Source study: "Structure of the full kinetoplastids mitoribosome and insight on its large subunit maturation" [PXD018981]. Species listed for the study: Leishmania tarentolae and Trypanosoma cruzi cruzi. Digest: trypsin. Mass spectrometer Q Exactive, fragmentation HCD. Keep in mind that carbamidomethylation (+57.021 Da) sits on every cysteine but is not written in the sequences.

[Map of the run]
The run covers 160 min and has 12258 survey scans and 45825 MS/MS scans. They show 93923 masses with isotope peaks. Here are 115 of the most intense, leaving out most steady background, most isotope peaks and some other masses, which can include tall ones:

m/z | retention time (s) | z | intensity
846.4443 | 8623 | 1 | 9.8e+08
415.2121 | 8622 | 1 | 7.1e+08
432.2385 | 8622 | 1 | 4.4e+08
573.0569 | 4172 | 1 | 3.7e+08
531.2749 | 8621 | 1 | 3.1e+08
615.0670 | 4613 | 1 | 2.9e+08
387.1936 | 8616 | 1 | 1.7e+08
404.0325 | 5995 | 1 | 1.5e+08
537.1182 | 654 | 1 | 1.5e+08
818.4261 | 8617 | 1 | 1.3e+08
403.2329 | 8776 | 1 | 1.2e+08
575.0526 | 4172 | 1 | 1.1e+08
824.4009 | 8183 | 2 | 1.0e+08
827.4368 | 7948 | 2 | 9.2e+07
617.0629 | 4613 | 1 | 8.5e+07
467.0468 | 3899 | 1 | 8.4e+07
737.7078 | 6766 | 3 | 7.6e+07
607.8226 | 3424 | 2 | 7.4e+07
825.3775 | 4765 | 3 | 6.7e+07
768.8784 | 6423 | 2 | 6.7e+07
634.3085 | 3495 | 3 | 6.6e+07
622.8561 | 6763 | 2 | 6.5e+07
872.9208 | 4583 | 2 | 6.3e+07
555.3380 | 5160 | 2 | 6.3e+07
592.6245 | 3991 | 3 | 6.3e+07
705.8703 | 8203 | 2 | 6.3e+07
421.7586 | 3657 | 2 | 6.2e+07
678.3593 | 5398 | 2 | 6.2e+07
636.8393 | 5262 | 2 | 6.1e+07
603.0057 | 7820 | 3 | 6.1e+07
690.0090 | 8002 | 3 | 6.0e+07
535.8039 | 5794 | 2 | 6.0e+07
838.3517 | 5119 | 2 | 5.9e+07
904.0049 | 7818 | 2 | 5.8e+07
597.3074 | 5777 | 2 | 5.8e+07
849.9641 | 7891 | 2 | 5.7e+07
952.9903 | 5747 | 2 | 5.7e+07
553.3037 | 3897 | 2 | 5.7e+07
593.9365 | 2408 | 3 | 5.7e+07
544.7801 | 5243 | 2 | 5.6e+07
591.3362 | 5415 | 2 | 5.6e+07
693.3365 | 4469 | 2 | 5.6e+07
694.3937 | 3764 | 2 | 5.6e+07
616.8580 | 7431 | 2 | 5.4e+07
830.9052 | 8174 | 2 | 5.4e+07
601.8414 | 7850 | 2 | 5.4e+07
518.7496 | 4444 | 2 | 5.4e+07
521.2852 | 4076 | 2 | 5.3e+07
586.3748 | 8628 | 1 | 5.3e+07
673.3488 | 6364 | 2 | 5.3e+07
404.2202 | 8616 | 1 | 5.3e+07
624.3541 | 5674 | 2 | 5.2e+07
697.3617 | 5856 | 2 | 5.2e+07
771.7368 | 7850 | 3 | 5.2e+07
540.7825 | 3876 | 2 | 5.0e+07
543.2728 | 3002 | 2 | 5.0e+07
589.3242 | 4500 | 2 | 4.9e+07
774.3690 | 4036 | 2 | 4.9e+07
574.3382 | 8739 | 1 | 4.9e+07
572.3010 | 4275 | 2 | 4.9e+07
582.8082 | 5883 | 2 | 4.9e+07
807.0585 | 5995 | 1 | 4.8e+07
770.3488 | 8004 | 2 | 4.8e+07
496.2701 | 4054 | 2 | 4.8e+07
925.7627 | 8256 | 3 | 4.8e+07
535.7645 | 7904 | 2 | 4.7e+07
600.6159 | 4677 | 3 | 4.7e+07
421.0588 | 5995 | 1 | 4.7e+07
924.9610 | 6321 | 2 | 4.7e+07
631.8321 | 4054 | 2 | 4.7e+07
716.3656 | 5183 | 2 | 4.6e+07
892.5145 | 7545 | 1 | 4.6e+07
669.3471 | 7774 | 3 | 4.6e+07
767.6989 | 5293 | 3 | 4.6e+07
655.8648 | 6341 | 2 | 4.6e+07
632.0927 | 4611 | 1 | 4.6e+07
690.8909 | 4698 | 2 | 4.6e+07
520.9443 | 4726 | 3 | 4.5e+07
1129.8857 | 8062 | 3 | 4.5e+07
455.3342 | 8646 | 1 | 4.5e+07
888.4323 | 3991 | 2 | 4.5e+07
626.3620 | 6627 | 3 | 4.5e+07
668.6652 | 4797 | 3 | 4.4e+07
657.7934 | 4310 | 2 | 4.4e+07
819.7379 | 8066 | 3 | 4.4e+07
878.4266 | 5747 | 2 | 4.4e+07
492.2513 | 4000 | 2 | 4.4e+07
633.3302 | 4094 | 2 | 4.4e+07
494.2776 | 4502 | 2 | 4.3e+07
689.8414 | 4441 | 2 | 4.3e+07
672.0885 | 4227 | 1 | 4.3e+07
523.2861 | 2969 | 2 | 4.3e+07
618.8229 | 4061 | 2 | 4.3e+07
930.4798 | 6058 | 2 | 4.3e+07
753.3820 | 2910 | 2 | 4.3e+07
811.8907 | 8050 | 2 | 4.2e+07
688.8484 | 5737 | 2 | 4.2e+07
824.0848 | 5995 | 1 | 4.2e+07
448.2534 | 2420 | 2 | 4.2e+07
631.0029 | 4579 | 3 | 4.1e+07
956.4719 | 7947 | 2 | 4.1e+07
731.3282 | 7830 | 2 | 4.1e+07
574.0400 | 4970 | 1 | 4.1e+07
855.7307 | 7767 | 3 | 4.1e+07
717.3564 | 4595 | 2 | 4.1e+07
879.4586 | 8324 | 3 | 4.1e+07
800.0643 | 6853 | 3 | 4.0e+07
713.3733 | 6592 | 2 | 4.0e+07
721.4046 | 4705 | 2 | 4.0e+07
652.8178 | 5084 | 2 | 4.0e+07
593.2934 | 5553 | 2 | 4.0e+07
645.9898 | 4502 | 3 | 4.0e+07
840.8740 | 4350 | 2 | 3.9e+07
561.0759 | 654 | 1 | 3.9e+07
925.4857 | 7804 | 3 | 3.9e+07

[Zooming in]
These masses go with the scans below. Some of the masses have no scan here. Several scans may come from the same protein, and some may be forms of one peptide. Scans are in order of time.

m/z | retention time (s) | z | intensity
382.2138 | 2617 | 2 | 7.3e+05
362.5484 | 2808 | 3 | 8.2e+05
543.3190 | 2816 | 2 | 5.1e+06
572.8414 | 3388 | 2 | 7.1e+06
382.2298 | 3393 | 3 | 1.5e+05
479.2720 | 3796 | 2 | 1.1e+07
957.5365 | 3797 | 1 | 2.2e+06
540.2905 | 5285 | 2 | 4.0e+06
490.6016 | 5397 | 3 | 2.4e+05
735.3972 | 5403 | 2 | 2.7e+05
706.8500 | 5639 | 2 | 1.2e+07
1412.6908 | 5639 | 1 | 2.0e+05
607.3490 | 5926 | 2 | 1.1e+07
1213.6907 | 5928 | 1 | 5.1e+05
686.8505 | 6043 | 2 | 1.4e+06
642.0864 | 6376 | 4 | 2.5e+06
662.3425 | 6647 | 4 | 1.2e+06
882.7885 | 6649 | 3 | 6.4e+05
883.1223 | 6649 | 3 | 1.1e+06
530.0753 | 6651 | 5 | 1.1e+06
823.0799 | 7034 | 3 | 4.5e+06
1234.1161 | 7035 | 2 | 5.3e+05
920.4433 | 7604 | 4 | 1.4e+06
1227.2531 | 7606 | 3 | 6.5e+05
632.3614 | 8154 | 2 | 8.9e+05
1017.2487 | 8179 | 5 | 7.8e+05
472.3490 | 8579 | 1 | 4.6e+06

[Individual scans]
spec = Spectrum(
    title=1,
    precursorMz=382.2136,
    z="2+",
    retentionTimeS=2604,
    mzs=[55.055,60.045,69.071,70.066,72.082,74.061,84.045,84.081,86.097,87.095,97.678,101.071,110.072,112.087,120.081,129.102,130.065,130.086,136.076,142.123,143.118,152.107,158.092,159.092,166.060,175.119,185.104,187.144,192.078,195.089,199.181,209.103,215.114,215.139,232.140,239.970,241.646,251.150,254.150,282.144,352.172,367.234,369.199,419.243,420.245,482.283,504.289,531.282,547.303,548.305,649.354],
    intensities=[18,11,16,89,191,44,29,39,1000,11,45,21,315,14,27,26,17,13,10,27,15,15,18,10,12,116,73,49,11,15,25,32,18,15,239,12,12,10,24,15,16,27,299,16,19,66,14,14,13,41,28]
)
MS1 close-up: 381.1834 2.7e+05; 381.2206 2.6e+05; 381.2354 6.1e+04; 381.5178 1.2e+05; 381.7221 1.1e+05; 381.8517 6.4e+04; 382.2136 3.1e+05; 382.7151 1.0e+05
Possible identities: {"(pyro)-QGLIHGR": "98%"}
Fragment assignments: immonium L/I = 86.10 | immonium H = 110.07 | y3 = 369.20 | y2 = 232.14 | y1 = 175.12 | y4 = 482.28 | a1 = 84.05 | a3 = 254.15 | immonium Q = 101.07 | y1-NH3 = 158.09 | y2-NH3 = 215.11 | y3-NH3 = 352.17 | int. HG = 195.09 | b3 = 282.14 | immonium R-NH3 = 112.09 | y4 2+ = 241.65 | int. IH = 251.15

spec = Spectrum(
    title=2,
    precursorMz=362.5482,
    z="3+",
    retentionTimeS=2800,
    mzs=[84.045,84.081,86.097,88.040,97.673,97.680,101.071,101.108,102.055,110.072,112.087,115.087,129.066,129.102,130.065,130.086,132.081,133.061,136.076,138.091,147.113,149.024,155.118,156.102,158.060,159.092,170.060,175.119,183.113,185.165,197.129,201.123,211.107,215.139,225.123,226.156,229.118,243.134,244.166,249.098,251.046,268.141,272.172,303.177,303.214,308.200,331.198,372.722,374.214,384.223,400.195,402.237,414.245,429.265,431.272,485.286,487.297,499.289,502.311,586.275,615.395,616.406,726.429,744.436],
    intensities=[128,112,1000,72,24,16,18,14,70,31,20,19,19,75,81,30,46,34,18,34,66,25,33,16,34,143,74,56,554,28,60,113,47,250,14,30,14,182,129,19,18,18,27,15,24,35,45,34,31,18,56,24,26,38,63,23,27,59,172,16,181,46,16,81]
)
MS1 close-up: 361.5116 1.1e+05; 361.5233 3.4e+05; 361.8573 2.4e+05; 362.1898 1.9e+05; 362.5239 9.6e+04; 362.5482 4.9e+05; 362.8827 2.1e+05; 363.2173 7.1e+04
Possible identities: {"EVIELAQRK": "99%"}
Fragment assignments: immonium L/I = 86.10 | int. IE-CO = 215.14 | int. IE = 243.13 | y5 = 615.40 | y4 = 502.31 | immonium E-H2O = 84.05 | a2 = 201.12 | immonium K-NH3 = 84.08 | y6 = 744.44 | y1-H2O = 129.10 | a1 = 102.06 | y1 = 147.11 | y3 = 431.27 | b2-H2O = 211.11 | y7 2+ = 429.27 | y5 2+ = 308.20 | y6 2+ = 372.72 | y1-NH3 = 130.09 | y3-NH3 = 414.25 | y2 = 303.21 | y4-NH3 = 485.29 | immonium R-NH3 = 112.09 | immonium Q = 101.07 | y6-H2O = 726.43 | int. IE-H2O = 225.12 | b2 = 229.12 | immonium K = 101.11

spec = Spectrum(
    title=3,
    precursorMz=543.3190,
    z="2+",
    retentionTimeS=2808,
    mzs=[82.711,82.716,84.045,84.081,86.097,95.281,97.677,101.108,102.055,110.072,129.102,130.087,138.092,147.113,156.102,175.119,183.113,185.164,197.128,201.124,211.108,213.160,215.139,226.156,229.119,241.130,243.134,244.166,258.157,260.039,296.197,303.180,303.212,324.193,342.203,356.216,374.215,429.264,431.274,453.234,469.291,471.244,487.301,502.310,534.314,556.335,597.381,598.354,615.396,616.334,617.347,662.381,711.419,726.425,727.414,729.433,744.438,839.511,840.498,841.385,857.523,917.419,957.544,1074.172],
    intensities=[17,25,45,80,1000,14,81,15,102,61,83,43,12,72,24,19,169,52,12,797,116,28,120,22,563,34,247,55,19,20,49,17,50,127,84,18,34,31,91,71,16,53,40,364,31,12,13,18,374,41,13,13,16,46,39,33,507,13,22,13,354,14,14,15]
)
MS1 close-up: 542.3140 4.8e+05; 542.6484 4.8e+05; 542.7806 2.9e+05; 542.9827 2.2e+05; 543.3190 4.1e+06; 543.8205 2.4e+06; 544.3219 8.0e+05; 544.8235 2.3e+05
Same neutral mass as scan 2, at another charge and at about the same time. Shared peaks include that scan's b2, y1, y2, y3, y4, y5, y6 and y7 2+.
Possible identities: {"EVIELAQRK": "99%"}
Fragment assignments: immonium L/I = 86.10 | a2 = 201.12 | b2 = 229.12 | y6 = 744.44 | y5 = 615.40 | y4 = 502.31 | y7 = 857.52 | int. IE = 243.13 | b3-H2O = 324.19 | int. IE-CO = 215.14 | b2-H2O = 211.11 | a1 = 102.06 | y3 = 431.27 | b3 = 342.20 | y1-H2O = 129.10 | immonium K-NH3 = 84.08 | y1 = 147.11 | b4-H2O = 453.23 | b4 = 471.24 | int. VI-CO = 185.16 | y2 = 303.21 | y6-H2O = 726.43 | immonium E-H2O = 84.05 | y1-NH3 = 130.09 | y6-NH3 = 727.41 | y7 2+ = 429.26 | parent-H2O 2+ = 534.31 | int. VI = 213.16 | y7-NH3 = 840.50 | int. IEL = 356.22 | int. LAQR = 469.29 | immonium K = 101.11 | y7-H2O = 839.51

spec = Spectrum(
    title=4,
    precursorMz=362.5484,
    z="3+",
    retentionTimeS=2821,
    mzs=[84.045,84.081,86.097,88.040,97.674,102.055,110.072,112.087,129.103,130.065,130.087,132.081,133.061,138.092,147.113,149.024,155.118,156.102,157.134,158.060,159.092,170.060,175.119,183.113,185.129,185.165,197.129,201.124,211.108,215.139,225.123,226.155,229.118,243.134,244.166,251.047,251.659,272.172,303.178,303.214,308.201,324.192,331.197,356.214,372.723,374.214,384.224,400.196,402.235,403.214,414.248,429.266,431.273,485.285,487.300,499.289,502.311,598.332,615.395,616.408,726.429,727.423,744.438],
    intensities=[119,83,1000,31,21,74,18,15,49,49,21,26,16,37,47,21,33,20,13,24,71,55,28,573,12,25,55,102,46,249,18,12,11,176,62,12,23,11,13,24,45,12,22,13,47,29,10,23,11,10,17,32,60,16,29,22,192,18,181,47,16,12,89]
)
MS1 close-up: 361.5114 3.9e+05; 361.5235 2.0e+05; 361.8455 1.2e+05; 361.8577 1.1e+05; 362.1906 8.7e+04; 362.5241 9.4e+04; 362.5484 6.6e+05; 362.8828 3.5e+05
Same neutral mass as scan 3, at another charge and at about the same time. Shared peaks include scan 3's b2, y1, y2, y3, y4, y5, y6 and y7 2+.
Possible identities: {"EVIELAQRK": "99%"}
Fragment assignments: immonium L/I = 86.10 | int. IE-CO = 215.14 | y4 = 502.31 | y5 = 615.40 | int. IE = 243.13 | immonium E-H2O = 84.05 | a2 = 201.12 | y6 = 744.44 | immonium K-NH3 = 84.08 | a1 = 102.06 | y3 = 431.27 | y1-H2O = 129.10 | y1 = 147.11 | y6 2+ = 372.72 | b2-H2O = 211.11 | y5 2+ = 308.20 | y7 2+ = 429.27 | y2 = 303.21 | y4 2+ = 251.66 | y1-NH3 = 130.09 | int. IE-H2O = 225.12 | y3-NH3 = 414.25 | y6-H2O = 726.43 | y4-NH3 = 485.29 | immonium R-NH3 = 112.09 | int. LA-CO = 157.13 | b3-H2O = 324.19 | int. LA = 185.13 | b2 = 229.12

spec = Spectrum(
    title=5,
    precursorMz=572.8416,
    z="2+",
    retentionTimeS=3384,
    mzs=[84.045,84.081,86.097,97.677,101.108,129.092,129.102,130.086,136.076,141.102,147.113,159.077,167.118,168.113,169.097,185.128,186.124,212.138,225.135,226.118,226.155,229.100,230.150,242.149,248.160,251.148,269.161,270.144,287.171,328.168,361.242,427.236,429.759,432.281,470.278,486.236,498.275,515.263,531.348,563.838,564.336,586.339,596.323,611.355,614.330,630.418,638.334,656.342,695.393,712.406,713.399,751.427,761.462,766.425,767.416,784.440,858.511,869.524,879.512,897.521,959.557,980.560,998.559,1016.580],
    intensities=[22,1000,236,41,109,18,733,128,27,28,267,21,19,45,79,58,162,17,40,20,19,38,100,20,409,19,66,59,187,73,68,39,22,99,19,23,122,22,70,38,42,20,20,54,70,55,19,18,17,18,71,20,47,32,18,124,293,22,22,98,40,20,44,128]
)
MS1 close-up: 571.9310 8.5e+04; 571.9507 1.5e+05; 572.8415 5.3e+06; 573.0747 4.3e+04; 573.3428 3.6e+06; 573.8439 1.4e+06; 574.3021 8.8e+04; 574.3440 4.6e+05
Possible identities: {"KGTPMVVAITK": "99%"}
Fragment assignments: immonium K-NH3 = 84.08 | y1-H2O = 129.10 | y2 = 248.16 | y8 = 858.51 | y1 = 147.11 | immonium L/I = 86.10 | b3 = 287.17 | b2 = 186.12 | y1-NH3 = 130.09 | y10 = 1016.58 | b8 = 784.44 | int. PMVVA = 498.28 | a1 = 101.11 | y2-H2O = 230.15 | y4 = 432.28 | b9 = 897.52 | b2-NH3 = 169.10 | int. PMV = 328.17 | b7 = 713.40 | b6 = 614.33 | y5 = 531.35 | y3 = 361.24 | b3-H2O = 269.16 | b3-NH3 = 270.14 | int. AI = 185.13 | y6 = 630.42 | int. PMVVAI = 611.36 | y7 = 761.46 | b2-H2O = 168.11 | parent-H2O 2+ isotope = 564.34 | y9 = 959.56 | int. PMVV = 427.24 | int. PM = 229.10 | parent-H2O 2+ = 563.84 | b8-H2O = 766.43 | y8 2+ = 429.76 | a9 = 869.52 | b9-H2O = 879.51 | b5 = 515.26 | int. GT = 159.08 | a6 = 586.34 | b6-H2O = 596.32 | b10-H2O = 980.56 | b8-NH3 = 767.42 | b7-H2O = 695.39

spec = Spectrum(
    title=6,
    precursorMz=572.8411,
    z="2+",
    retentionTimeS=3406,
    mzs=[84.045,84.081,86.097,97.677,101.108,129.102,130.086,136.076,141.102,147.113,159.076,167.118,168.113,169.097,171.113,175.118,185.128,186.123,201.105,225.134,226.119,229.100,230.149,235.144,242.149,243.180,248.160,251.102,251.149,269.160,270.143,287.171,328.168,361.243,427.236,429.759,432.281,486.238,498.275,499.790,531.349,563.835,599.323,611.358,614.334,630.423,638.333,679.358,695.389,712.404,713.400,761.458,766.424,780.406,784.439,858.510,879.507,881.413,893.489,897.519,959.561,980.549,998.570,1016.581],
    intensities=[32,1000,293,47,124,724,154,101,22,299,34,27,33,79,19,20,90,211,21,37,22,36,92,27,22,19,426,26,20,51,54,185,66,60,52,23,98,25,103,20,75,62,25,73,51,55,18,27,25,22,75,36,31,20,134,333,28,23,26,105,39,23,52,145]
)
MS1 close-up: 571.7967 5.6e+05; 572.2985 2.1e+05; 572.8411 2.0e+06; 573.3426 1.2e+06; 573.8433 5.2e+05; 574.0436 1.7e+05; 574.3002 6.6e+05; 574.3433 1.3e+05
Same precursor as scan 5 and at about the same time. Recurring here: that scan's y4, y5, y6, y7, y8, y8 2+, y9 and y10.
Possible identities: {"KGTPMVVAITK": "99%"}
Fragment assignments: immonium K-NH3 = 84.08 | y1-H2O = 129.10 | y2 = 248.16 | y8 = 858.51 | y1 = 147.11 | immonium L/I = 86.10 | b2 = 186.12 | b3 = 287.17 | y1-NH3 = 130.09 | y10 = 1016.58 | b8 = 784.44 | a1 = 101.11 | b9 = 897.52 | int. PMVVA = 498.28 | y4 = 432.28 | y2-H2O = 230.15 | int. AI = 185.13 | b2-NH3 = 169.10 | b7 = 713.40 | y5 = 531.35 | int. PMVVAI = 611.36 | int. PMV = 328.17 | parent-H2O 2+ = 563.84 | y3 = 361.24 | y6 = 630.42 | b3-NH3 = 270.14 | int. PMVV = 427.24 | b10 = 998.57 | b3-H2O = 269.16 | b6 = 614.33 | y9 = 959.56 | y7 = 761.46 | int. PM = 229.10 | int. GT = 159.08 | b2-H2O = 168.11 | b8-H2O = 766.42 | b9-H2O = 879.51 | b7-H2O = 695.39 | y8 2+ = 429.76 | int. PM-CO = 201.11 | b10 2+ = 499.79 | int. VA = 171.11

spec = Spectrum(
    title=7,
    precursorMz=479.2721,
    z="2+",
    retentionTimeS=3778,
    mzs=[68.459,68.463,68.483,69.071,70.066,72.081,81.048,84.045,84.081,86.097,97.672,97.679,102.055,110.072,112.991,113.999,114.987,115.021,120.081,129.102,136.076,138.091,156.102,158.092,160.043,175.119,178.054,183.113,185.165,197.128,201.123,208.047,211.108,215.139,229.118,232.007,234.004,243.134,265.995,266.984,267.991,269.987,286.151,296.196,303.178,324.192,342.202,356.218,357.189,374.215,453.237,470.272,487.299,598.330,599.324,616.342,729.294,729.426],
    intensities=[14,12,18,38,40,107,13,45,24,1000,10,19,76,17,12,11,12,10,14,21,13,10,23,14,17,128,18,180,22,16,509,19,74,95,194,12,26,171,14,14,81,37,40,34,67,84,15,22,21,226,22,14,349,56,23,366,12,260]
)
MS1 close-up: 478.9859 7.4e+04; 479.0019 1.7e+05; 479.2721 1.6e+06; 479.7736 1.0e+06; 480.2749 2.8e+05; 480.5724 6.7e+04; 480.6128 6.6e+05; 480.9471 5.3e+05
Compared with scan 2, this peptide measures about 128.09 Da lighter. The peaks in common include that scan's b2. Moved by the same mass: that scan's y2 to 175.12 (y1 here), y3 to 303.18 (y2 here), y4 to 374.22 (y3 here), y5 to 487.30 (y4 here), y6 to 616.34 (y5 here).
Possible identities: {"EVIELAQR": "99%"}
Fragment assignments: immonium L/I = 86.10 | a2 = 201.12 | y5 = 616.34 | y4 = 487.30 | y6 = 729.43 | y3 = 374.22 | b2 = 229.12 | int. IE = 243.13 | y1 = 175.12 | immonium V = 72.08 | int. IE-CO = 215.14 | b3-H2O = 324.19 | a1 = 102.06 | b2-H2O = 211.11 | y2 = 303.18 | y5-H2O = 598.33 | immonium E-H2O = 84.05 | y2-NH3 = 286.15 | int. IEL = 356.22 | b4-H2O = 453.24 | y3-NH3 = 357.19 | b3 = 342.20 | parent-H2O 2+ = 470.27 | y1-NH3 = 158.09

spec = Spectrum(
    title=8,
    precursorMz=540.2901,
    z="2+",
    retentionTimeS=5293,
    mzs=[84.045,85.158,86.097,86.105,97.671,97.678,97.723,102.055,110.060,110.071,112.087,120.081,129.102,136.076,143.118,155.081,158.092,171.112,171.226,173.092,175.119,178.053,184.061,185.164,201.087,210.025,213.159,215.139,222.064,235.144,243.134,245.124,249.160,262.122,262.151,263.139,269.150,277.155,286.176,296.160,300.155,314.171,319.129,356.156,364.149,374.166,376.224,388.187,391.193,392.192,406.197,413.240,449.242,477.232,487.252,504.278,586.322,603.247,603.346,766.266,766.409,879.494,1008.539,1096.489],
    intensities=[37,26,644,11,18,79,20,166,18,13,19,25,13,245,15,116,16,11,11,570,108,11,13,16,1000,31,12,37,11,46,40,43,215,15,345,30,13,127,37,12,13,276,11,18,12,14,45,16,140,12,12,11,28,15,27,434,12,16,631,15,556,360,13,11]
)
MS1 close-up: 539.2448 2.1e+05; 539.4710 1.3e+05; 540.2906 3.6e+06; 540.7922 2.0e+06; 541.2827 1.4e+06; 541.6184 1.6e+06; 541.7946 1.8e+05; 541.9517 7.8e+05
Possible identities: {"AELYVLESR": "99%"}
Fragment assignments: b2 = 201.09 | immonium L/I = 86.10 | y5 = 603.35 | a2 = 173.09 | y6 = 766.41 | y4 = 504.28 | y7 = 879.49 | y2 = 262.15 | b3 = 314.17 | immonium Y = 136.08 | int. LY-CO = 249.16 | immonium E = 102.06 | y3 = 391.19 | int. LY = 277.16 | y1 = 175.12 | int. YV-CO = 235.14 | int. LYV = 376.22 | y2-NH3 = 245.12 | int. EL = 243.13 | a3 = 286.18 | immonium E-H2O = 84.05 | int. EL-CO = 215.14 | int. YV = 263.14 | a4 = 449.24 | y4-NH3 = 487.25 | immonium R-NH3 = 112.09 | y1-NH3 = 158.09 | int. VL-CO = 185.16 | int. ELY-H2O = 388.19 | b4 = 477.23 | y3-NH3 = 374.17 | y8 = 1008.54 | int. VL = 213.16 | b3-H2O = 296.16 | y5-NH3 = 586.32 | int. ELY = 406.20

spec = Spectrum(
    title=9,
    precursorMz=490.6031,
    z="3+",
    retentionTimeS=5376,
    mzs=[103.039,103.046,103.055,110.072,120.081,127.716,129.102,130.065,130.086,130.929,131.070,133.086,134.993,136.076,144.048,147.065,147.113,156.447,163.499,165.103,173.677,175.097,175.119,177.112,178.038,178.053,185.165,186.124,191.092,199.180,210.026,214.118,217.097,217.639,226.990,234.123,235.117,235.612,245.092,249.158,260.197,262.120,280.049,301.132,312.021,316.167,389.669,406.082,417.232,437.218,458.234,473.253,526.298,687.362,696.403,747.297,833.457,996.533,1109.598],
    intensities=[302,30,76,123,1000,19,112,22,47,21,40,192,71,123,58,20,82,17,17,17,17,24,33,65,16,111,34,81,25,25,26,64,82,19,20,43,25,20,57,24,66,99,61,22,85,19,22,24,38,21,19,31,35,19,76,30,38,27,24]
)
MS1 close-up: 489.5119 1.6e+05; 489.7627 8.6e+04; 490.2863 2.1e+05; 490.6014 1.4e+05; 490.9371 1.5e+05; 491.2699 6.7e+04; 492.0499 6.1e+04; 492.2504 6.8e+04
Possible identities: {"FNVLYHGIHELK": "99%"}
Fragment assignments: immonium F = 120.08 | immonium Y = 136.08 | immonium H = 110.07 | y1-H2O = 129.10 | b2 = 262.12 | y1 = 147.11 | int. NV-CO = 186.12 | y6 = 696.40 | y2 = 260.20 | int. NV = 214.12 | b2-NH3 = 245.09 | y1-NH3 = 130.09 | a2 = 234.12 | y7 = 833.46 | y7 2+ = 417.23 | y4 = 526.30 | y8 = 996.53 | y9 = 1109.60 | int. YH = 301.13 | int. GIHE = 437.22

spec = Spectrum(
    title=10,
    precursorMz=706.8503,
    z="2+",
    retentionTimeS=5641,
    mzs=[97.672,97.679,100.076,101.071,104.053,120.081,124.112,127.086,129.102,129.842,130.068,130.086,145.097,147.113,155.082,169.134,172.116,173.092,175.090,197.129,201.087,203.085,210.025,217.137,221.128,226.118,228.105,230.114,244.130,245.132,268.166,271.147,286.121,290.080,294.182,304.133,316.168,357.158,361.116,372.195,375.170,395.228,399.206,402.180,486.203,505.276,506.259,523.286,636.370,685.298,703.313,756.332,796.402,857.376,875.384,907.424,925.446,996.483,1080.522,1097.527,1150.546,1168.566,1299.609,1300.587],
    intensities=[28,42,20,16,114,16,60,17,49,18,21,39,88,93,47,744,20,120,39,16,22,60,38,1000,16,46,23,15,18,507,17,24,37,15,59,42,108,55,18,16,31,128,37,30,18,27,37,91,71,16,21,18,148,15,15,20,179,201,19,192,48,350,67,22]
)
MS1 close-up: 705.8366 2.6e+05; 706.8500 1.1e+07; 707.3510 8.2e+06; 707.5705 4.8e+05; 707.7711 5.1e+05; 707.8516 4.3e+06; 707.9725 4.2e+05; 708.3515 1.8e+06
Possible identities: {"IMATAECLQTFK": "99%"}
Fragment assignments: a2 = 217.14 | b2 = 245.13 | y10 = 1168.57 | y8 = 996.48 | y9 = 1097.53 | y7 = 925.45 | y6 = 796.40 | y3 = 395.23 | int. AT = 173.09 | immonium M = 104.05 | b3 = 316.17 | y1 = 147.11 | y4 = 523.29 | int. AT-CO = 145.10 | y5 = 636.37 | y11 = 1299.61 | int. MA = 203.09 | y2 = 294.18 | y1-H2O = 129.10 | y10-H2O = 1150.55 | int. AT-H2O = 155.08 | int. ATA-H2O = 226.12 | int. MAT = 304.13 | int. MA-CO = 175.09 | y1-NH3 = 130.09 | y4-NH3 = 506.26 | b4-H2O = 399.21 | int. MAT-H2O = 286.12 | int. MATA = 375.17 | int. CLQ = 402.18 | y4-H2O = 505.28 | int. AE = 201.09 | int. ATA = 244.13 | int. AEC = 361.12 | immonium Q = 101.07 | immonium F = 120.08 | int. EC = 290.08 | int. QT = 230.11

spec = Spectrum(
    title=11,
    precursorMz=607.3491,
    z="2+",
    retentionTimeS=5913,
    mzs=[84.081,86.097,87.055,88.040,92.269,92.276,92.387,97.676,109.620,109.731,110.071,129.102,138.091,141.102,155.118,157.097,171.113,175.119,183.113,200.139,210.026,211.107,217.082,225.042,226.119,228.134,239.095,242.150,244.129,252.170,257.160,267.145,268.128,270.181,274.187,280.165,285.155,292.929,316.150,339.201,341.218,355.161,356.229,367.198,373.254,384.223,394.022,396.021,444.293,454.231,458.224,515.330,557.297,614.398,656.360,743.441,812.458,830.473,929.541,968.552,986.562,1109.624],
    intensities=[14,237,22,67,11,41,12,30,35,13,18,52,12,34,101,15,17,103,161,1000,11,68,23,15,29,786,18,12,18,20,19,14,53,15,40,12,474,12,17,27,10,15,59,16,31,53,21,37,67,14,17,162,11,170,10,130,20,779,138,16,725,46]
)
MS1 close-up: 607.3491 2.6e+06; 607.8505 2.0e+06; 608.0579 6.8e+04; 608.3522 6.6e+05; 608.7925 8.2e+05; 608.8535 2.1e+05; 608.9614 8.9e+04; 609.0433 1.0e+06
Possible identities: {"NLGVSEVAAVVR": "99%"}
Fragment assignments: a2 = 200.14 | b2 = 228.13 | y8 = 830.47 | y10 = 986.56 | b3 = 285.16 | immonium L/I = 86.10 | y6 = 614.40 | y5 = 515.33 | y9 = 929.54 | y7 = 743.44 | y1 = 175.12 | b2-NH3 = 211.11 | y4 = 444.29 | y3-NH3 = 356.23 | b3-NH3 = 268.13 | b4 = 384.22 | int. GV-CO = 129.10 | y2 = 274.19 | y3 = 373.25 | int. GVS-H2O = 226.12 | int. SE = 217.08 | a1 = 87.06 | y8-H2O = 812.46 | a3 = 257.16 | int. GVS = 244.13 | int. LG = 171.11 | int. VSE = 316.15 | b4-NH3 = 367.20 | y10-H2O = 968.55 | int. LGV = 270.18 | int. GV = 157.10 | b3-H2O = 267.15 | b5-NH3 = 454.23 | int. VAA = 242.15 | int. VAAV = 341.22

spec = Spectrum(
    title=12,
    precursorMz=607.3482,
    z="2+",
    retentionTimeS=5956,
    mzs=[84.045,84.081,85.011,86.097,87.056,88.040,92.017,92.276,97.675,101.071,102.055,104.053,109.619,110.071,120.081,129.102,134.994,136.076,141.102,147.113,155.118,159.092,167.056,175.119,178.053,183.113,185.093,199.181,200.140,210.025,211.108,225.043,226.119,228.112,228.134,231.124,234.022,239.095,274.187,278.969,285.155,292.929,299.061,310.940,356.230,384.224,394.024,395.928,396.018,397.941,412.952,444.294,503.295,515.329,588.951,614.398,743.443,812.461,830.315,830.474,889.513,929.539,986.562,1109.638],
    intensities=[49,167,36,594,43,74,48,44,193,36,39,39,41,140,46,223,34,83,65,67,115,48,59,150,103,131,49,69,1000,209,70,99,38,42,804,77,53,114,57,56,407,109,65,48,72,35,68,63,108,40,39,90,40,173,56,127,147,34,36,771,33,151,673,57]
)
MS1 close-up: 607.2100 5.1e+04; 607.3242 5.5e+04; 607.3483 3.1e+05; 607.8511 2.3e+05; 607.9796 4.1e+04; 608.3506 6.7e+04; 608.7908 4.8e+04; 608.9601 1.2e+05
Same precursor as scan 11. The peaks in common include that scan's y2, y4, y5, y6, y7, y8, y9 and y10.
Possible identities: {"NLGVSEVAAVVR": "99%"}
Fragment assignments: a2 = 200.14 | b2 = 228.13 | y8 = 830.47 | y10 = 986.56 | immonium L/I = 86.10 | b3 = 285.16 | y5 = 515.33 | y9 = 929.54 | y1 = 175.12 | y7 = 743.44 | y6 = 614.40 | y4 = 444.29 | y3-NH3 = 356.23 | b2-NH3 = 211.11 | y2 = 274.19 | immonium E-H2O = 84.05 | a1 = 87.06 | immonium E = 102.06 | b4 = 384.22 | y8-H2O = 812.46

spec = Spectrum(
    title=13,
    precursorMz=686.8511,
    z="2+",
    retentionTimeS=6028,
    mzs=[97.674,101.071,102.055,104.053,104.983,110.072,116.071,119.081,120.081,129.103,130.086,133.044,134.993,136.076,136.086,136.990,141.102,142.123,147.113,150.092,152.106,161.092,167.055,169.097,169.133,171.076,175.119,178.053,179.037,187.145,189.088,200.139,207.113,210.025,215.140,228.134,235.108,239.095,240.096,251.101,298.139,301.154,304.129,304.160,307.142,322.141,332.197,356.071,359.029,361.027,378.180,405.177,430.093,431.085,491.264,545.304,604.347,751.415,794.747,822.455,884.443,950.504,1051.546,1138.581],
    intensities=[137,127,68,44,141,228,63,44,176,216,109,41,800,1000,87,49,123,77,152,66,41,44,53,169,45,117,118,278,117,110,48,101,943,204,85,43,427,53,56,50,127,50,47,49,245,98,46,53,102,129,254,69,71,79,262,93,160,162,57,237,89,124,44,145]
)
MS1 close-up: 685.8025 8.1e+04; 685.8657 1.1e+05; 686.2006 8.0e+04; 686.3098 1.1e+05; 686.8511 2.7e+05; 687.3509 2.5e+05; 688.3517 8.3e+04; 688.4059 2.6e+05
Possible identities: {"AYSTQAFILACK": "99%"}
Fragment assignments: immonium Y = 136.08 | a2 = 207.11 | b2 = 235.11 | y4 = 491.26 | y3 = 378.18 | y2 = 307.14 | y7 = 822.46 | y1-H2O = 129.10 | immonium F = 120.08 | y6 = 751.42 | y5 = 604.35 | y1 = 147.11 | y10 = 1138.58 | immonium Q = 101.07 | y8 = 950.50 | int. ST-H2O = 171.08 | y1-NH3 = 130.09 | b3 = 322.14 | b4-H2O = 405.18 | int. YS = 251.10 | int. ST = 189.09 | b3-H2O = 304.13 | int. AFI = 332.20 | y9 = 1051.55 | int. ST-CO = 161.09 | immonium C(cam) = 133.04

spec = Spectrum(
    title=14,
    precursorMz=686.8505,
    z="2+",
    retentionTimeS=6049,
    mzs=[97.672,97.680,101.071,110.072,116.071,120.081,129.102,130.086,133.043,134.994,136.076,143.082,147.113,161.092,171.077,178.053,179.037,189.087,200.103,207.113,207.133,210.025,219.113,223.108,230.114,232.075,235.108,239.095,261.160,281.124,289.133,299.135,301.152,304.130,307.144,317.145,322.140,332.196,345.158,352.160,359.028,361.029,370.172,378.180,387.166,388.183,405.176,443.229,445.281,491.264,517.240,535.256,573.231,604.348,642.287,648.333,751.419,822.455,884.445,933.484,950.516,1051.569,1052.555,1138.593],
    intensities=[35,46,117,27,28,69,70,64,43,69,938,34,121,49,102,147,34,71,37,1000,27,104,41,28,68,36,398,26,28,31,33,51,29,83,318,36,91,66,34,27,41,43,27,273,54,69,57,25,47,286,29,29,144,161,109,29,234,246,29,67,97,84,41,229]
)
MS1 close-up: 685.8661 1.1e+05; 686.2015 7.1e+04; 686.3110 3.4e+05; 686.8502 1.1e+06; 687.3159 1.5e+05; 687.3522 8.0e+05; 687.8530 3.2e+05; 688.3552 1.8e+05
Same precursor as scan 13 and at about the same time. Shared peaks include scan 13's y3, y4, y5, y6, y7, y8, y9 and y10.
Possible identities: {"AYSTQAFILACK": "99%"}
Fragment assignments: a2 = 207.11 | immonium Y = 136.08 | b2 = 235.11 | y2 = 307.14 | y4 = 491.26 | y3 = 378.18 | y7 = 822.46 | y6 = 751.42 | y10 = 1138.59 | y5 = 604.35 | y1 = 147.11 | immonium Q = 101.07 | int. ST-H2O = 171.08 | y8 = 950.52 | b3 = 322.14 | y9 = 1051.57 | b3-H2O = 304.13 | int. ST = 189.09 | y1-H2O = 129.10 | immonium F = 120.08 | int. STQA = 388.18 | int. TQ = 230.11 | y8-NH3 = 933.48 | int. AFI = 332.20 | y1-NH3 = 130.09 | b4-H2O = 405.18 | int. STQ-H2O = 299.14 | int. ST-CO = 161.09 | int. AFIL = 445.28 | immonium C(cam) = 133.04 | int. AF = 219.11 | int. QA = 200.10 | int. AC = 232.08 | int. STQ = 317.15 | int. LAC = 345.16 | y2-H2O = 289.13 | int. TQA = 301.15 | int. FI = 261.16

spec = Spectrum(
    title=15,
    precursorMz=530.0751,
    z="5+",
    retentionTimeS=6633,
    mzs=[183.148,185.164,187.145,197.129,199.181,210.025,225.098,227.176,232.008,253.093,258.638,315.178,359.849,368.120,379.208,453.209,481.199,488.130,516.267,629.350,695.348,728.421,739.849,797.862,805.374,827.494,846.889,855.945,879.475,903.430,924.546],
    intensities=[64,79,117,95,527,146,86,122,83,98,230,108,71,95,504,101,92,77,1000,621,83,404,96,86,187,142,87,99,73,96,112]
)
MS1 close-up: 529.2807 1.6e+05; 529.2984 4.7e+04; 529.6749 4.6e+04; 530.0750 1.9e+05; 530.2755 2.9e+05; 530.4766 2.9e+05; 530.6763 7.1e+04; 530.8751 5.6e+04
Possible identities: {"ILDDHGATLDEARPSMPVVLHGFR": "90%"}
Fragment assignments: y4 = 516.27 | y5 = 629.35 | a2 = 199.18 | y3 = 379.21 | y6 = 728.42 | y4 2+ = 258.64 | b8-H2O = 805.37 | y7 = 827.49 | b2 = 227.18 | y8 = 924.55 | y5 2+ = 315.18 | y15 2+ = 855.95 | int. DH = 253.09 | int. PV = 197.13 | int. DDH = 368.12 | int. DH-CO = 225.10 | b13-H2O 2+ = 695.35

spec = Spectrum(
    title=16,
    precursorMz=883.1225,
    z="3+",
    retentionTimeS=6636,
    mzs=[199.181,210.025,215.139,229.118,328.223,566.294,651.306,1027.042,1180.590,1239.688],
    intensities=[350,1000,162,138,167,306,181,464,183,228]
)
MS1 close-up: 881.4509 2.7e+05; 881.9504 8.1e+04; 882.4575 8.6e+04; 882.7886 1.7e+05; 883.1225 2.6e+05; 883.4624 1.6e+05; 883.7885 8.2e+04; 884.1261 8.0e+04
Possible identities: {"ILDDHGATLDEARPSMPVVLHGFR with an M+1 precursor": "60%"}
Fragment assignments: y19 2+ = 1027.04 | a2 = 199.18 | y11 = 1239.69 | b6 = 651.31

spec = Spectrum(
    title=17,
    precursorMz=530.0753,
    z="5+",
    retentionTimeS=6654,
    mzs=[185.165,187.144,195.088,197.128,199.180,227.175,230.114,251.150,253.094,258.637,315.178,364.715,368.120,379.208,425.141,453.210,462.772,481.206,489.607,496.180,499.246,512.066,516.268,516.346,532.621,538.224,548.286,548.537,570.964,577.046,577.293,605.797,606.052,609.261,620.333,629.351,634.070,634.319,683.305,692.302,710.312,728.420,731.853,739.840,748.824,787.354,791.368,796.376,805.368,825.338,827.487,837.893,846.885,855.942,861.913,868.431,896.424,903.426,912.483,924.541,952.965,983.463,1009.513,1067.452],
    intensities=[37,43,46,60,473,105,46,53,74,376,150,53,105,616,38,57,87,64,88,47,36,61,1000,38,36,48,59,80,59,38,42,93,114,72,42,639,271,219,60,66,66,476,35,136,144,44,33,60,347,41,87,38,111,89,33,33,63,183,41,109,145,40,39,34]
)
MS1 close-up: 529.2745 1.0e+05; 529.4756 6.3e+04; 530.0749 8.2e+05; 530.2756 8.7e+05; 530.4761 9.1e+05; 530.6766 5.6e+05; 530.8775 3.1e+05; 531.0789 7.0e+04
The same precursor as scan 15 and at about the same time. Recurring here: scan 15's y4, y4 2+, y5, y5 2+, y6, y7, y8 and y15 2+.
Possible identities: {"ILDDHGATLDEARPSMPVVLHGFR": "99%"}
Fragment assignments: y4 = 516.27 | y5 = 629.35 | y3 = 379.21 | y6 = 728.42 | a2 = 199.18 | y4 2+ = 258.64 | y5 2+ = 315.18 | y8 = 924.54 | b2 = 227.18 | int. DDH = 368.12 | y15 2+ = 855.94 | y13 3+ = 489.61 | y8 2+ = 462.77 | y7 = 827.49 | int. DH = 253.09 | int. LDDH = 481.21 | int. PV = 197.13 | y15 3+ = 570.96 | y6 2+ = 364.72 | int. LH = 251.15 | int. HG = 195.09 | int. GAT = 230.11 | y11 2+ = 620.33 | y16 2+ = 912.48 | b19 2+ = 1009.51 | int. DDHG = 425.14 | y4-NH3 = 499.25 | y14 3+ = 532.62 | b16 2+ = 861.91

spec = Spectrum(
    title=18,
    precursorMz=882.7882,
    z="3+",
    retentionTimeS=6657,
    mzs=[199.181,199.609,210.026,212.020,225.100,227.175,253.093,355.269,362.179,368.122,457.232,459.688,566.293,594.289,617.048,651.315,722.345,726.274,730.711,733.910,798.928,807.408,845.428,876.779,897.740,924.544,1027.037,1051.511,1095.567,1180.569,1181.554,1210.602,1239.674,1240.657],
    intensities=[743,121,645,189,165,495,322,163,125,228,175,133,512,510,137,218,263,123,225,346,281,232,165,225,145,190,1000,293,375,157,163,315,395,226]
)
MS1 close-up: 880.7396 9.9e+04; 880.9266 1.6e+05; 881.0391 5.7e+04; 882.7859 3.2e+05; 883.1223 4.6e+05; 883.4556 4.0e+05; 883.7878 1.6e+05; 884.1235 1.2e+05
Possible identities: {"ILDDHGATLDEARPSMPVVLHGFR": "90%"}
Fragment assignments: y19 2+ = 1027.04 | a2 = 199.18 | a5 = 566.29 | b5 = 594.29 | b2 = 227.18 | y11 = 1239.67 | y20 2+ = 1095.57 | y13 2+ = 733.91 | int. DH = 253.09 | y22 2+ = 1210.60 | b10 = 1051.51 | b7 = 722.35 | int. DDH = 368.12 | parent-H2O 3+ = 876.78 | b6 = 651.32 | y8 = 924.54 | b4 = 457.23 | int. DH-CO = 225.10 | b11 = 1180.57 | y3-NH3 = 362.18

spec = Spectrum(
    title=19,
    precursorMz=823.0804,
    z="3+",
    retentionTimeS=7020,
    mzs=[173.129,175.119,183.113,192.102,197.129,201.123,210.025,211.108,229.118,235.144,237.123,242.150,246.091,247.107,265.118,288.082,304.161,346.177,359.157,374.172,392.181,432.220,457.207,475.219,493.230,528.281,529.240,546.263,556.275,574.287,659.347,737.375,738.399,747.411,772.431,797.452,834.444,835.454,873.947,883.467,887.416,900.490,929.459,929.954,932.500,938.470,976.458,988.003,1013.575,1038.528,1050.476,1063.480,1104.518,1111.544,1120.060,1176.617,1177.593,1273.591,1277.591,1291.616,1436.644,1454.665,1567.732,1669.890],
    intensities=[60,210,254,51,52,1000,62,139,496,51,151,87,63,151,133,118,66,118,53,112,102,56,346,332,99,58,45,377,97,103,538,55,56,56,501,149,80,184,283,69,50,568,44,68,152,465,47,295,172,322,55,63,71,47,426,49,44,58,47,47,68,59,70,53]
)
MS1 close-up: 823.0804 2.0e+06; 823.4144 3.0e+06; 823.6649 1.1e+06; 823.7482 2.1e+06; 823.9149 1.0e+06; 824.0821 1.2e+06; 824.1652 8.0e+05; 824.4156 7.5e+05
Possible identities: {"EVYTVEGNRENYLQILNQER": "99%"}
Fragment assignments: a2 = 201.12 | y7 = 900.49 | y5 = 659.35 | y6 = 772.43 | b2 = 229.12 | y15 2+ = 938.47 | y18 2+ = 1120.06 | y4 = 546.26 | b4-H2O = 475.22 | y17 2+ = 1038.53 | y16 2+ = 988.00 | y14 2+ = 873.95 | y1 = 175.12 | y8 = 1013.58 | int. YT-CO = 237.12 | int. YT-H2O = 247.11 | b2-H2O = 211.11 | int. YT = 265.12 | b3-H2O = 374.17 | b5-H2O = 574.29 | b3 = 392.18 | b4 = 493.23 | int. LQ = 242.15 | b13 = 1567.73 | y7-NH3 = 883.47 | b12-H2O = 1436.64 | y15-NH3 2+ = 929.95 | y2 = 304.16 | b12 = 1454.67 | b11-H2O = 1273.59 | y3 = 432.22 | y18-NH3 2+ = 1111.54 | y4-NH3 = 529.24 | y15-H2O 2+ = 929.46

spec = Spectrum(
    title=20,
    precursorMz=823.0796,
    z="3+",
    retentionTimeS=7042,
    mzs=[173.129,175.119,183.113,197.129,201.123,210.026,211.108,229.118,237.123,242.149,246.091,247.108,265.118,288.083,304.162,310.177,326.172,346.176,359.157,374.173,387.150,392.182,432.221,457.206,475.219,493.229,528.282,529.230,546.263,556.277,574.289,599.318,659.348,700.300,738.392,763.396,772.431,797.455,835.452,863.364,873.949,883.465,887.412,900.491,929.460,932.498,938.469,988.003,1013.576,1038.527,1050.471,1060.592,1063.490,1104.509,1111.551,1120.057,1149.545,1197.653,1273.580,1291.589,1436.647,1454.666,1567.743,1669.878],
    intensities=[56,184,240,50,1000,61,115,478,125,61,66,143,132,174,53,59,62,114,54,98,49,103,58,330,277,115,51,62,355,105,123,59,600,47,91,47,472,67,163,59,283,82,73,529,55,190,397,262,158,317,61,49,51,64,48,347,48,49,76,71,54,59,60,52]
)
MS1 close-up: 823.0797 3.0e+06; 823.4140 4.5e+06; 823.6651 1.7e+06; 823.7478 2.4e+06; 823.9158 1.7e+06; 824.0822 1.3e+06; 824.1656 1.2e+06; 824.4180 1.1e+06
The same precursor as scan 19 and at about the same time. Shared peaks include scan 19's y6, y7, y8, y14 2+, y15 2+, y16 2+, y17 2+ and y18 2+.
Possible identities: {"EVYTVEGNRENYLQILNQER": "99%"}
Fragment assignments: a2 = 201.12 | y5 = 659.35 | y7 = 900.49 | b2 = 229.12 | y6 = 772.43 | y15 2+ = 938.47 | y4 = 546.26 | y18 2+ = 1120.06 | y17 2+ = 1038.53 | y14 2+ = 873.95 | b4-H2O = 475.22 | y16 2+ = 988.00 | y1 = 175.12 | y8 = 1013.58 | y4-NH3 2+ = 265.12 | b5-H2O = 574.29 | b4 = 493.23 | b2-H2O = 211.11 | b3 = 392.18 | b3-H2O = 374.17 | y7-NH3 = 883.47 | b11-H2O = 1273.58 | b11 = 1291.59 | int. LQ = 242.15 | b13 = 1567.74 | b12 = 1454.67 | y3 = 432.22 | y15-H2O 2+ = 929.46 | b12-H2O = 1436.65 | y2 = 304.16 | y18-NH3 2+ = 1111.55

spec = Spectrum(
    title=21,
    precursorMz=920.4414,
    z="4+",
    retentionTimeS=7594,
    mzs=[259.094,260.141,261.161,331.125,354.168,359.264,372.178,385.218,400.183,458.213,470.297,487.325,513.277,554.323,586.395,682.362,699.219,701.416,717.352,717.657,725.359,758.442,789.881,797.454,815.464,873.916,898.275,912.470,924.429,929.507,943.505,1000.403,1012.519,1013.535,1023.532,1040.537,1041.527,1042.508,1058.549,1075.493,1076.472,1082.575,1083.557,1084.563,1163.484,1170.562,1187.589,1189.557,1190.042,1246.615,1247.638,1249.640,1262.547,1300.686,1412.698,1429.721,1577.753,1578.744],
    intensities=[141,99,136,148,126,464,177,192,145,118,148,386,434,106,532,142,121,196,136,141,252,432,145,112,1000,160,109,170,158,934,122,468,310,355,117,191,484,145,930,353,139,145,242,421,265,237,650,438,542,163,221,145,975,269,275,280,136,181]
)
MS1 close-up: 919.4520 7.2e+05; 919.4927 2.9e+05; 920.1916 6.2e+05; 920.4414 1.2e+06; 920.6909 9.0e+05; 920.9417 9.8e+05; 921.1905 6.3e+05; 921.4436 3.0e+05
Possible identities: {"IDRQPDCDYVKDQLTMNGVELEENGGDVQLVK with an M+1 precursor": "95%"}
Fragment assignments: y8 = 815.46 | b10 = 1262.55 | y9 = 929.51 | y10 = 1058.55 | y11 = 1187.59 | y5 = 586.40 | y10-NH3 = 1041.53 | b8 = 1000.40 | y3 = 359.26 | b20 2+ = 1189.56 | b4 = 513.28 | y7 = 758.44 | y4 = 487.33 | b18 2+ = 1075.49 | y13 = 1429.72 | y13-NH3 = 1412.70 | y12 = 1300.69 | b9 = 1163.48 | b6 = 725.36 | y11-NH3 = 1170.56 | y6 = 701.42 | b3 = 385.22 | y10-H2O = 1040.54 | int. ELE = 372.18 | y9-NH3 = 912.47 | b14 2+ = 873.92 | b15 2+ = 924.43 | y4-NH3 = 470.30 | int. NGVE = 400.18 | y23-NH3 2+ = 1249.64 | int. EE = 259.09 | int. ELE-H2O = 354.17 | y8-H2O = 797.45

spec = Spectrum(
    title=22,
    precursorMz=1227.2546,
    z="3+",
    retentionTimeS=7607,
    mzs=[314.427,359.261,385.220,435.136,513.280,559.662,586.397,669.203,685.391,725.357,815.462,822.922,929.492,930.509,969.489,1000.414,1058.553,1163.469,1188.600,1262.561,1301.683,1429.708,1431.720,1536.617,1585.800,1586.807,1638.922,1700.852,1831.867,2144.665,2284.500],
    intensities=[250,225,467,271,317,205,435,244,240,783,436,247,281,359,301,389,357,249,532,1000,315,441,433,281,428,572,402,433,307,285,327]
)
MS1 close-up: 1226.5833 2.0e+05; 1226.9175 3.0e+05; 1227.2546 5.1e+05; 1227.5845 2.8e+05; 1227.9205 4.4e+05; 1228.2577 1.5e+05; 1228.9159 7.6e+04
Possible identities: {"IDRQPDCDYVKDQLTMNGVELEENGGDVQLVK with an M+2 precursor": "60%", "IDRQPDCDYVKDQLTMN(deam)GVELEENGGDVQLVK with an M+1 precursor": "30%"}
A deamidated peptide is hard to tell from a heavier isotope of the unmodified one.
Fragment assignments for the leading candidate: b10 = 1262.56 | b6 = 725.36 | y15 isotope = 1586.81 | b3 = 385.22 | y13 = 1429.71 | y8 = 815.46 | y5 = 586.40 | y15 = 1585.80 | b8 = 1000.41 | y10 = 1058.55 | b4 = 513.28 | y9 = 929.49 | b9 = 1163.47 | y3 = 359.26

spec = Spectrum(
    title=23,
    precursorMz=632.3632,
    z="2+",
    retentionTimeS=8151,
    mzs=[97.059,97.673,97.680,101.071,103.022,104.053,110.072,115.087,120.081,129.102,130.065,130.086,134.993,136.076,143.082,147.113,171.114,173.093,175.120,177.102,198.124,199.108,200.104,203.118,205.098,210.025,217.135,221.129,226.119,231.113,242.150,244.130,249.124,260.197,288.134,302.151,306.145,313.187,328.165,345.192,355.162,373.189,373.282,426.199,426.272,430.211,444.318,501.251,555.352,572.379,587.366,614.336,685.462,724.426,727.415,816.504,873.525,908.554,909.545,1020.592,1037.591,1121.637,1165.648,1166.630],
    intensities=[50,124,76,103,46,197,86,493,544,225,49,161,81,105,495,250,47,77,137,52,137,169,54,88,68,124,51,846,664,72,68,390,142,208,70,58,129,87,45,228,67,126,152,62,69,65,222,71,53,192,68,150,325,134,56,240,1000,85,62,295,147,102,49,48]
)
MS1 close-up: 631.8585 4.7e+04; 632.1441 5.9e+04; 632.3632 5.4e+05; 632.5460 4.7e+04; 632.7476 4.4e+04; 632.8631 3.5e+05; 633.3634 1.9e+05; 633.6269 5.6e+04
Possible identities: {"AATFGMLQALLK": "99%"}
Fragment assignments: y8 = 873.53 | int. TF-CO = 221.13 | b3-H2O = 226.12 | immonium F = 120.08 | b2 = 143.08 | a2 = 115.09 | b3 = 244.13 | y6 = 685.46 | y9 = 1020.59 | y1 = 147.11 | y7 = 816.50 | y1-H2O = 129.10 | y4 = 444.32 | y2 = 260.20 | immonium M = 104.05 | y5 = 572.38 | y1-NH3 = 130.09 | y3 = 373.28 | int. TF = 249.12 | int. TFG = 306.15 | b4-H2O = 373.19 | immonium Q = 101.07 | y10 = 1121.64 | int. LQA = 313.19 | int. AT = 173.09 | int. TF-H2O = 231.11 | int. TFG-H2O = 288.13 | int. LQAL = 426.27 | int. FG = 205.10 | int. LQ = 242.15 | b5-H2O = 430.21 | int. GML = 302.15 | int. QA = 200.10 | y5-NH3 = 555.35 | int. FG-CO = 177.10

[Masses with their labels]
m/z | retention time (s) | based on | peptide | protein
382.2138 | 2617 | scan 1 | (pyro)-QGLIHGR | Translation initiation factor IF-2, chloroplastic (A0A640KHR1)
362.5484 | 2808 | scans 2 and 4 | EVIELAQRK | Translation initiation factor IF-2, chloroplastic (A0A640KHR1)
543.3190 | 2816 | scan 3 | EVIELAQRK | Translation initiation factor IF-2, chloroplastic (A0A640KHR1)
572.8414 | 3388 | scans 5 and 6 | KGTPMVVAITK | Translation initiation factor IF-2, chloroplastic (A0A640KHR1)
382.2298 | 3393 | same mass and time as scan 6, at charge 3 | KGTPMVVAITK | Translation initiation factor IF-2, chloroplastic (A0A640KHR1)
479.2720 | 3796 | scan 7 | EVIELAQR | Translation initiation factor IF-2, chloroplastic (A0A640KHR1)
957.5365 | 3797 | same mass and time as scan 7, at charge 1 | EVIELAQR | Translation initiation factor IF-2, chloroplastic (A0A640KHR1)
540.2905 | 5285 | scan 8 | AELYVLESR | Translation initiation factor IF-2, chloroplastic (A0A640KHR1)
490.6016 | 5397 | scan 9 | FNVLYHGIHELK | Translation initiation factor IF-2, chloroplastic (A0A640KHR1)
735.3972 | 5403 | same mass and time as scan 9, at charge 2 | FNVLYHGIHELK | Translation initiation factor IF-2, chloroplastic (A0A640KHR1)
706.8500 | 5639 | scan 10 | IMATAECLQTFK | Translation initiation factor IF-2, chloroplastic (A0A640KHR1)
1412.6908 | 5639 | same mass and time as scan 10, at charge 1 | IMATAECLQTFK | Translation initiation factor IF-2, chloroplastic (A0A640KHR1)
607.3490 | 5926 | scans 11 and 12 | NLGVSEVAAVVR | Translation initiation factor IF-2, chloroplastic (A0A640KHR1)
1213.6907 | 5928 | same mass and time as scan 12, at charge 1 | NLGVSEVAAVVR | Translation initiation factor IF-2, chloroplastic (A0A640KHR1)
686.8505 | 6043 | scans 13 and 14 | AYSTQAFILACK | Translation initiation factor IF-2, chloroplastic (A0A640KHR1)
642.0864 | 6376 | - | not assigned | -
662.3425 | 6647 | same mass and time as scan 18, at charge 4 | ILDDHGATLDEARPSMPVVLHGFR | Translation initiation factor IF-2, chloroplastic (A0A640KHR1)
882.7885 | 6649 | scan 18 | ILDDHGATLDEARPSMPVVLHGFR | Translation initiation factor IF-2, chloroplastic (A0A640KHR1)
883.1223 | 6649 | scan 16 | ILDDHGATLDEARPSMPVVLHGFR with an M+1 precursor (uncertain) | Translation initiation factor IF-2, chloroplastic (A0A640KHR1), if the peptide is right
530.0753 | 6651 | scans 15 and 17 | ILDDHGATLDEARPSMPVVLHGFR | Translation initiation factor IF-2, chloroplastic (A0A640KHR1)
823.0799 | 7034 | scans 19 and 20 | EVYTVEGNRENYLQILNQER | Translation initiation factor IF-2, chloroplastic (A0A640KHR1)
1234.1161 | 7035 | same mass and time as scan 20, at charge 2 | EVYTVEGNRENYLQILNQER | Translation initiation factor IF-2, chloroplastic (A0A640KHR1)
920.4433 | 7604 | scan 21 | IDRQPDCDYVKDQLTMNGVELEENGGDVQLVK with an M+1 precursor | Translation initiation factor IF-2, chloroplastic (A0A640KHR1)
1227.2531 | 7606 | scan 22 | IDRQPDCDYVKDQLTMNGVELEENGGDVQLVK with an M+2 precursor (uncertain) | Translation initiation factor IF-2, chloroplastic (A0A640KHR1)
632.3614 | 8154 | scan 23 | AATFGMLQALLK | Translation initiation factor IF-2, chloroplastic (A0A640KHR1)
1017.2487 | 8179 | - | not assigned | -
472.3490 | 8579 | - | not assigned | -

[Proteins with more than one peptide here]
- Scans 1, 2, 3, 4, 5, 6, 7, 8, 9, 10, 11, 12, 13, 14, 15, 17, 18, 19, 20, 21, 22 and 23: 13 peptides of Translation initiation factor IF-2, chloroplastic (LtaPh_2211900, A0A640KHR1). These scans cover residues 341-391, 424-444, 466-489, 516-542, 551-574, 637-648 and 663-674 of its 844 residues. Scan 16 may belong here too.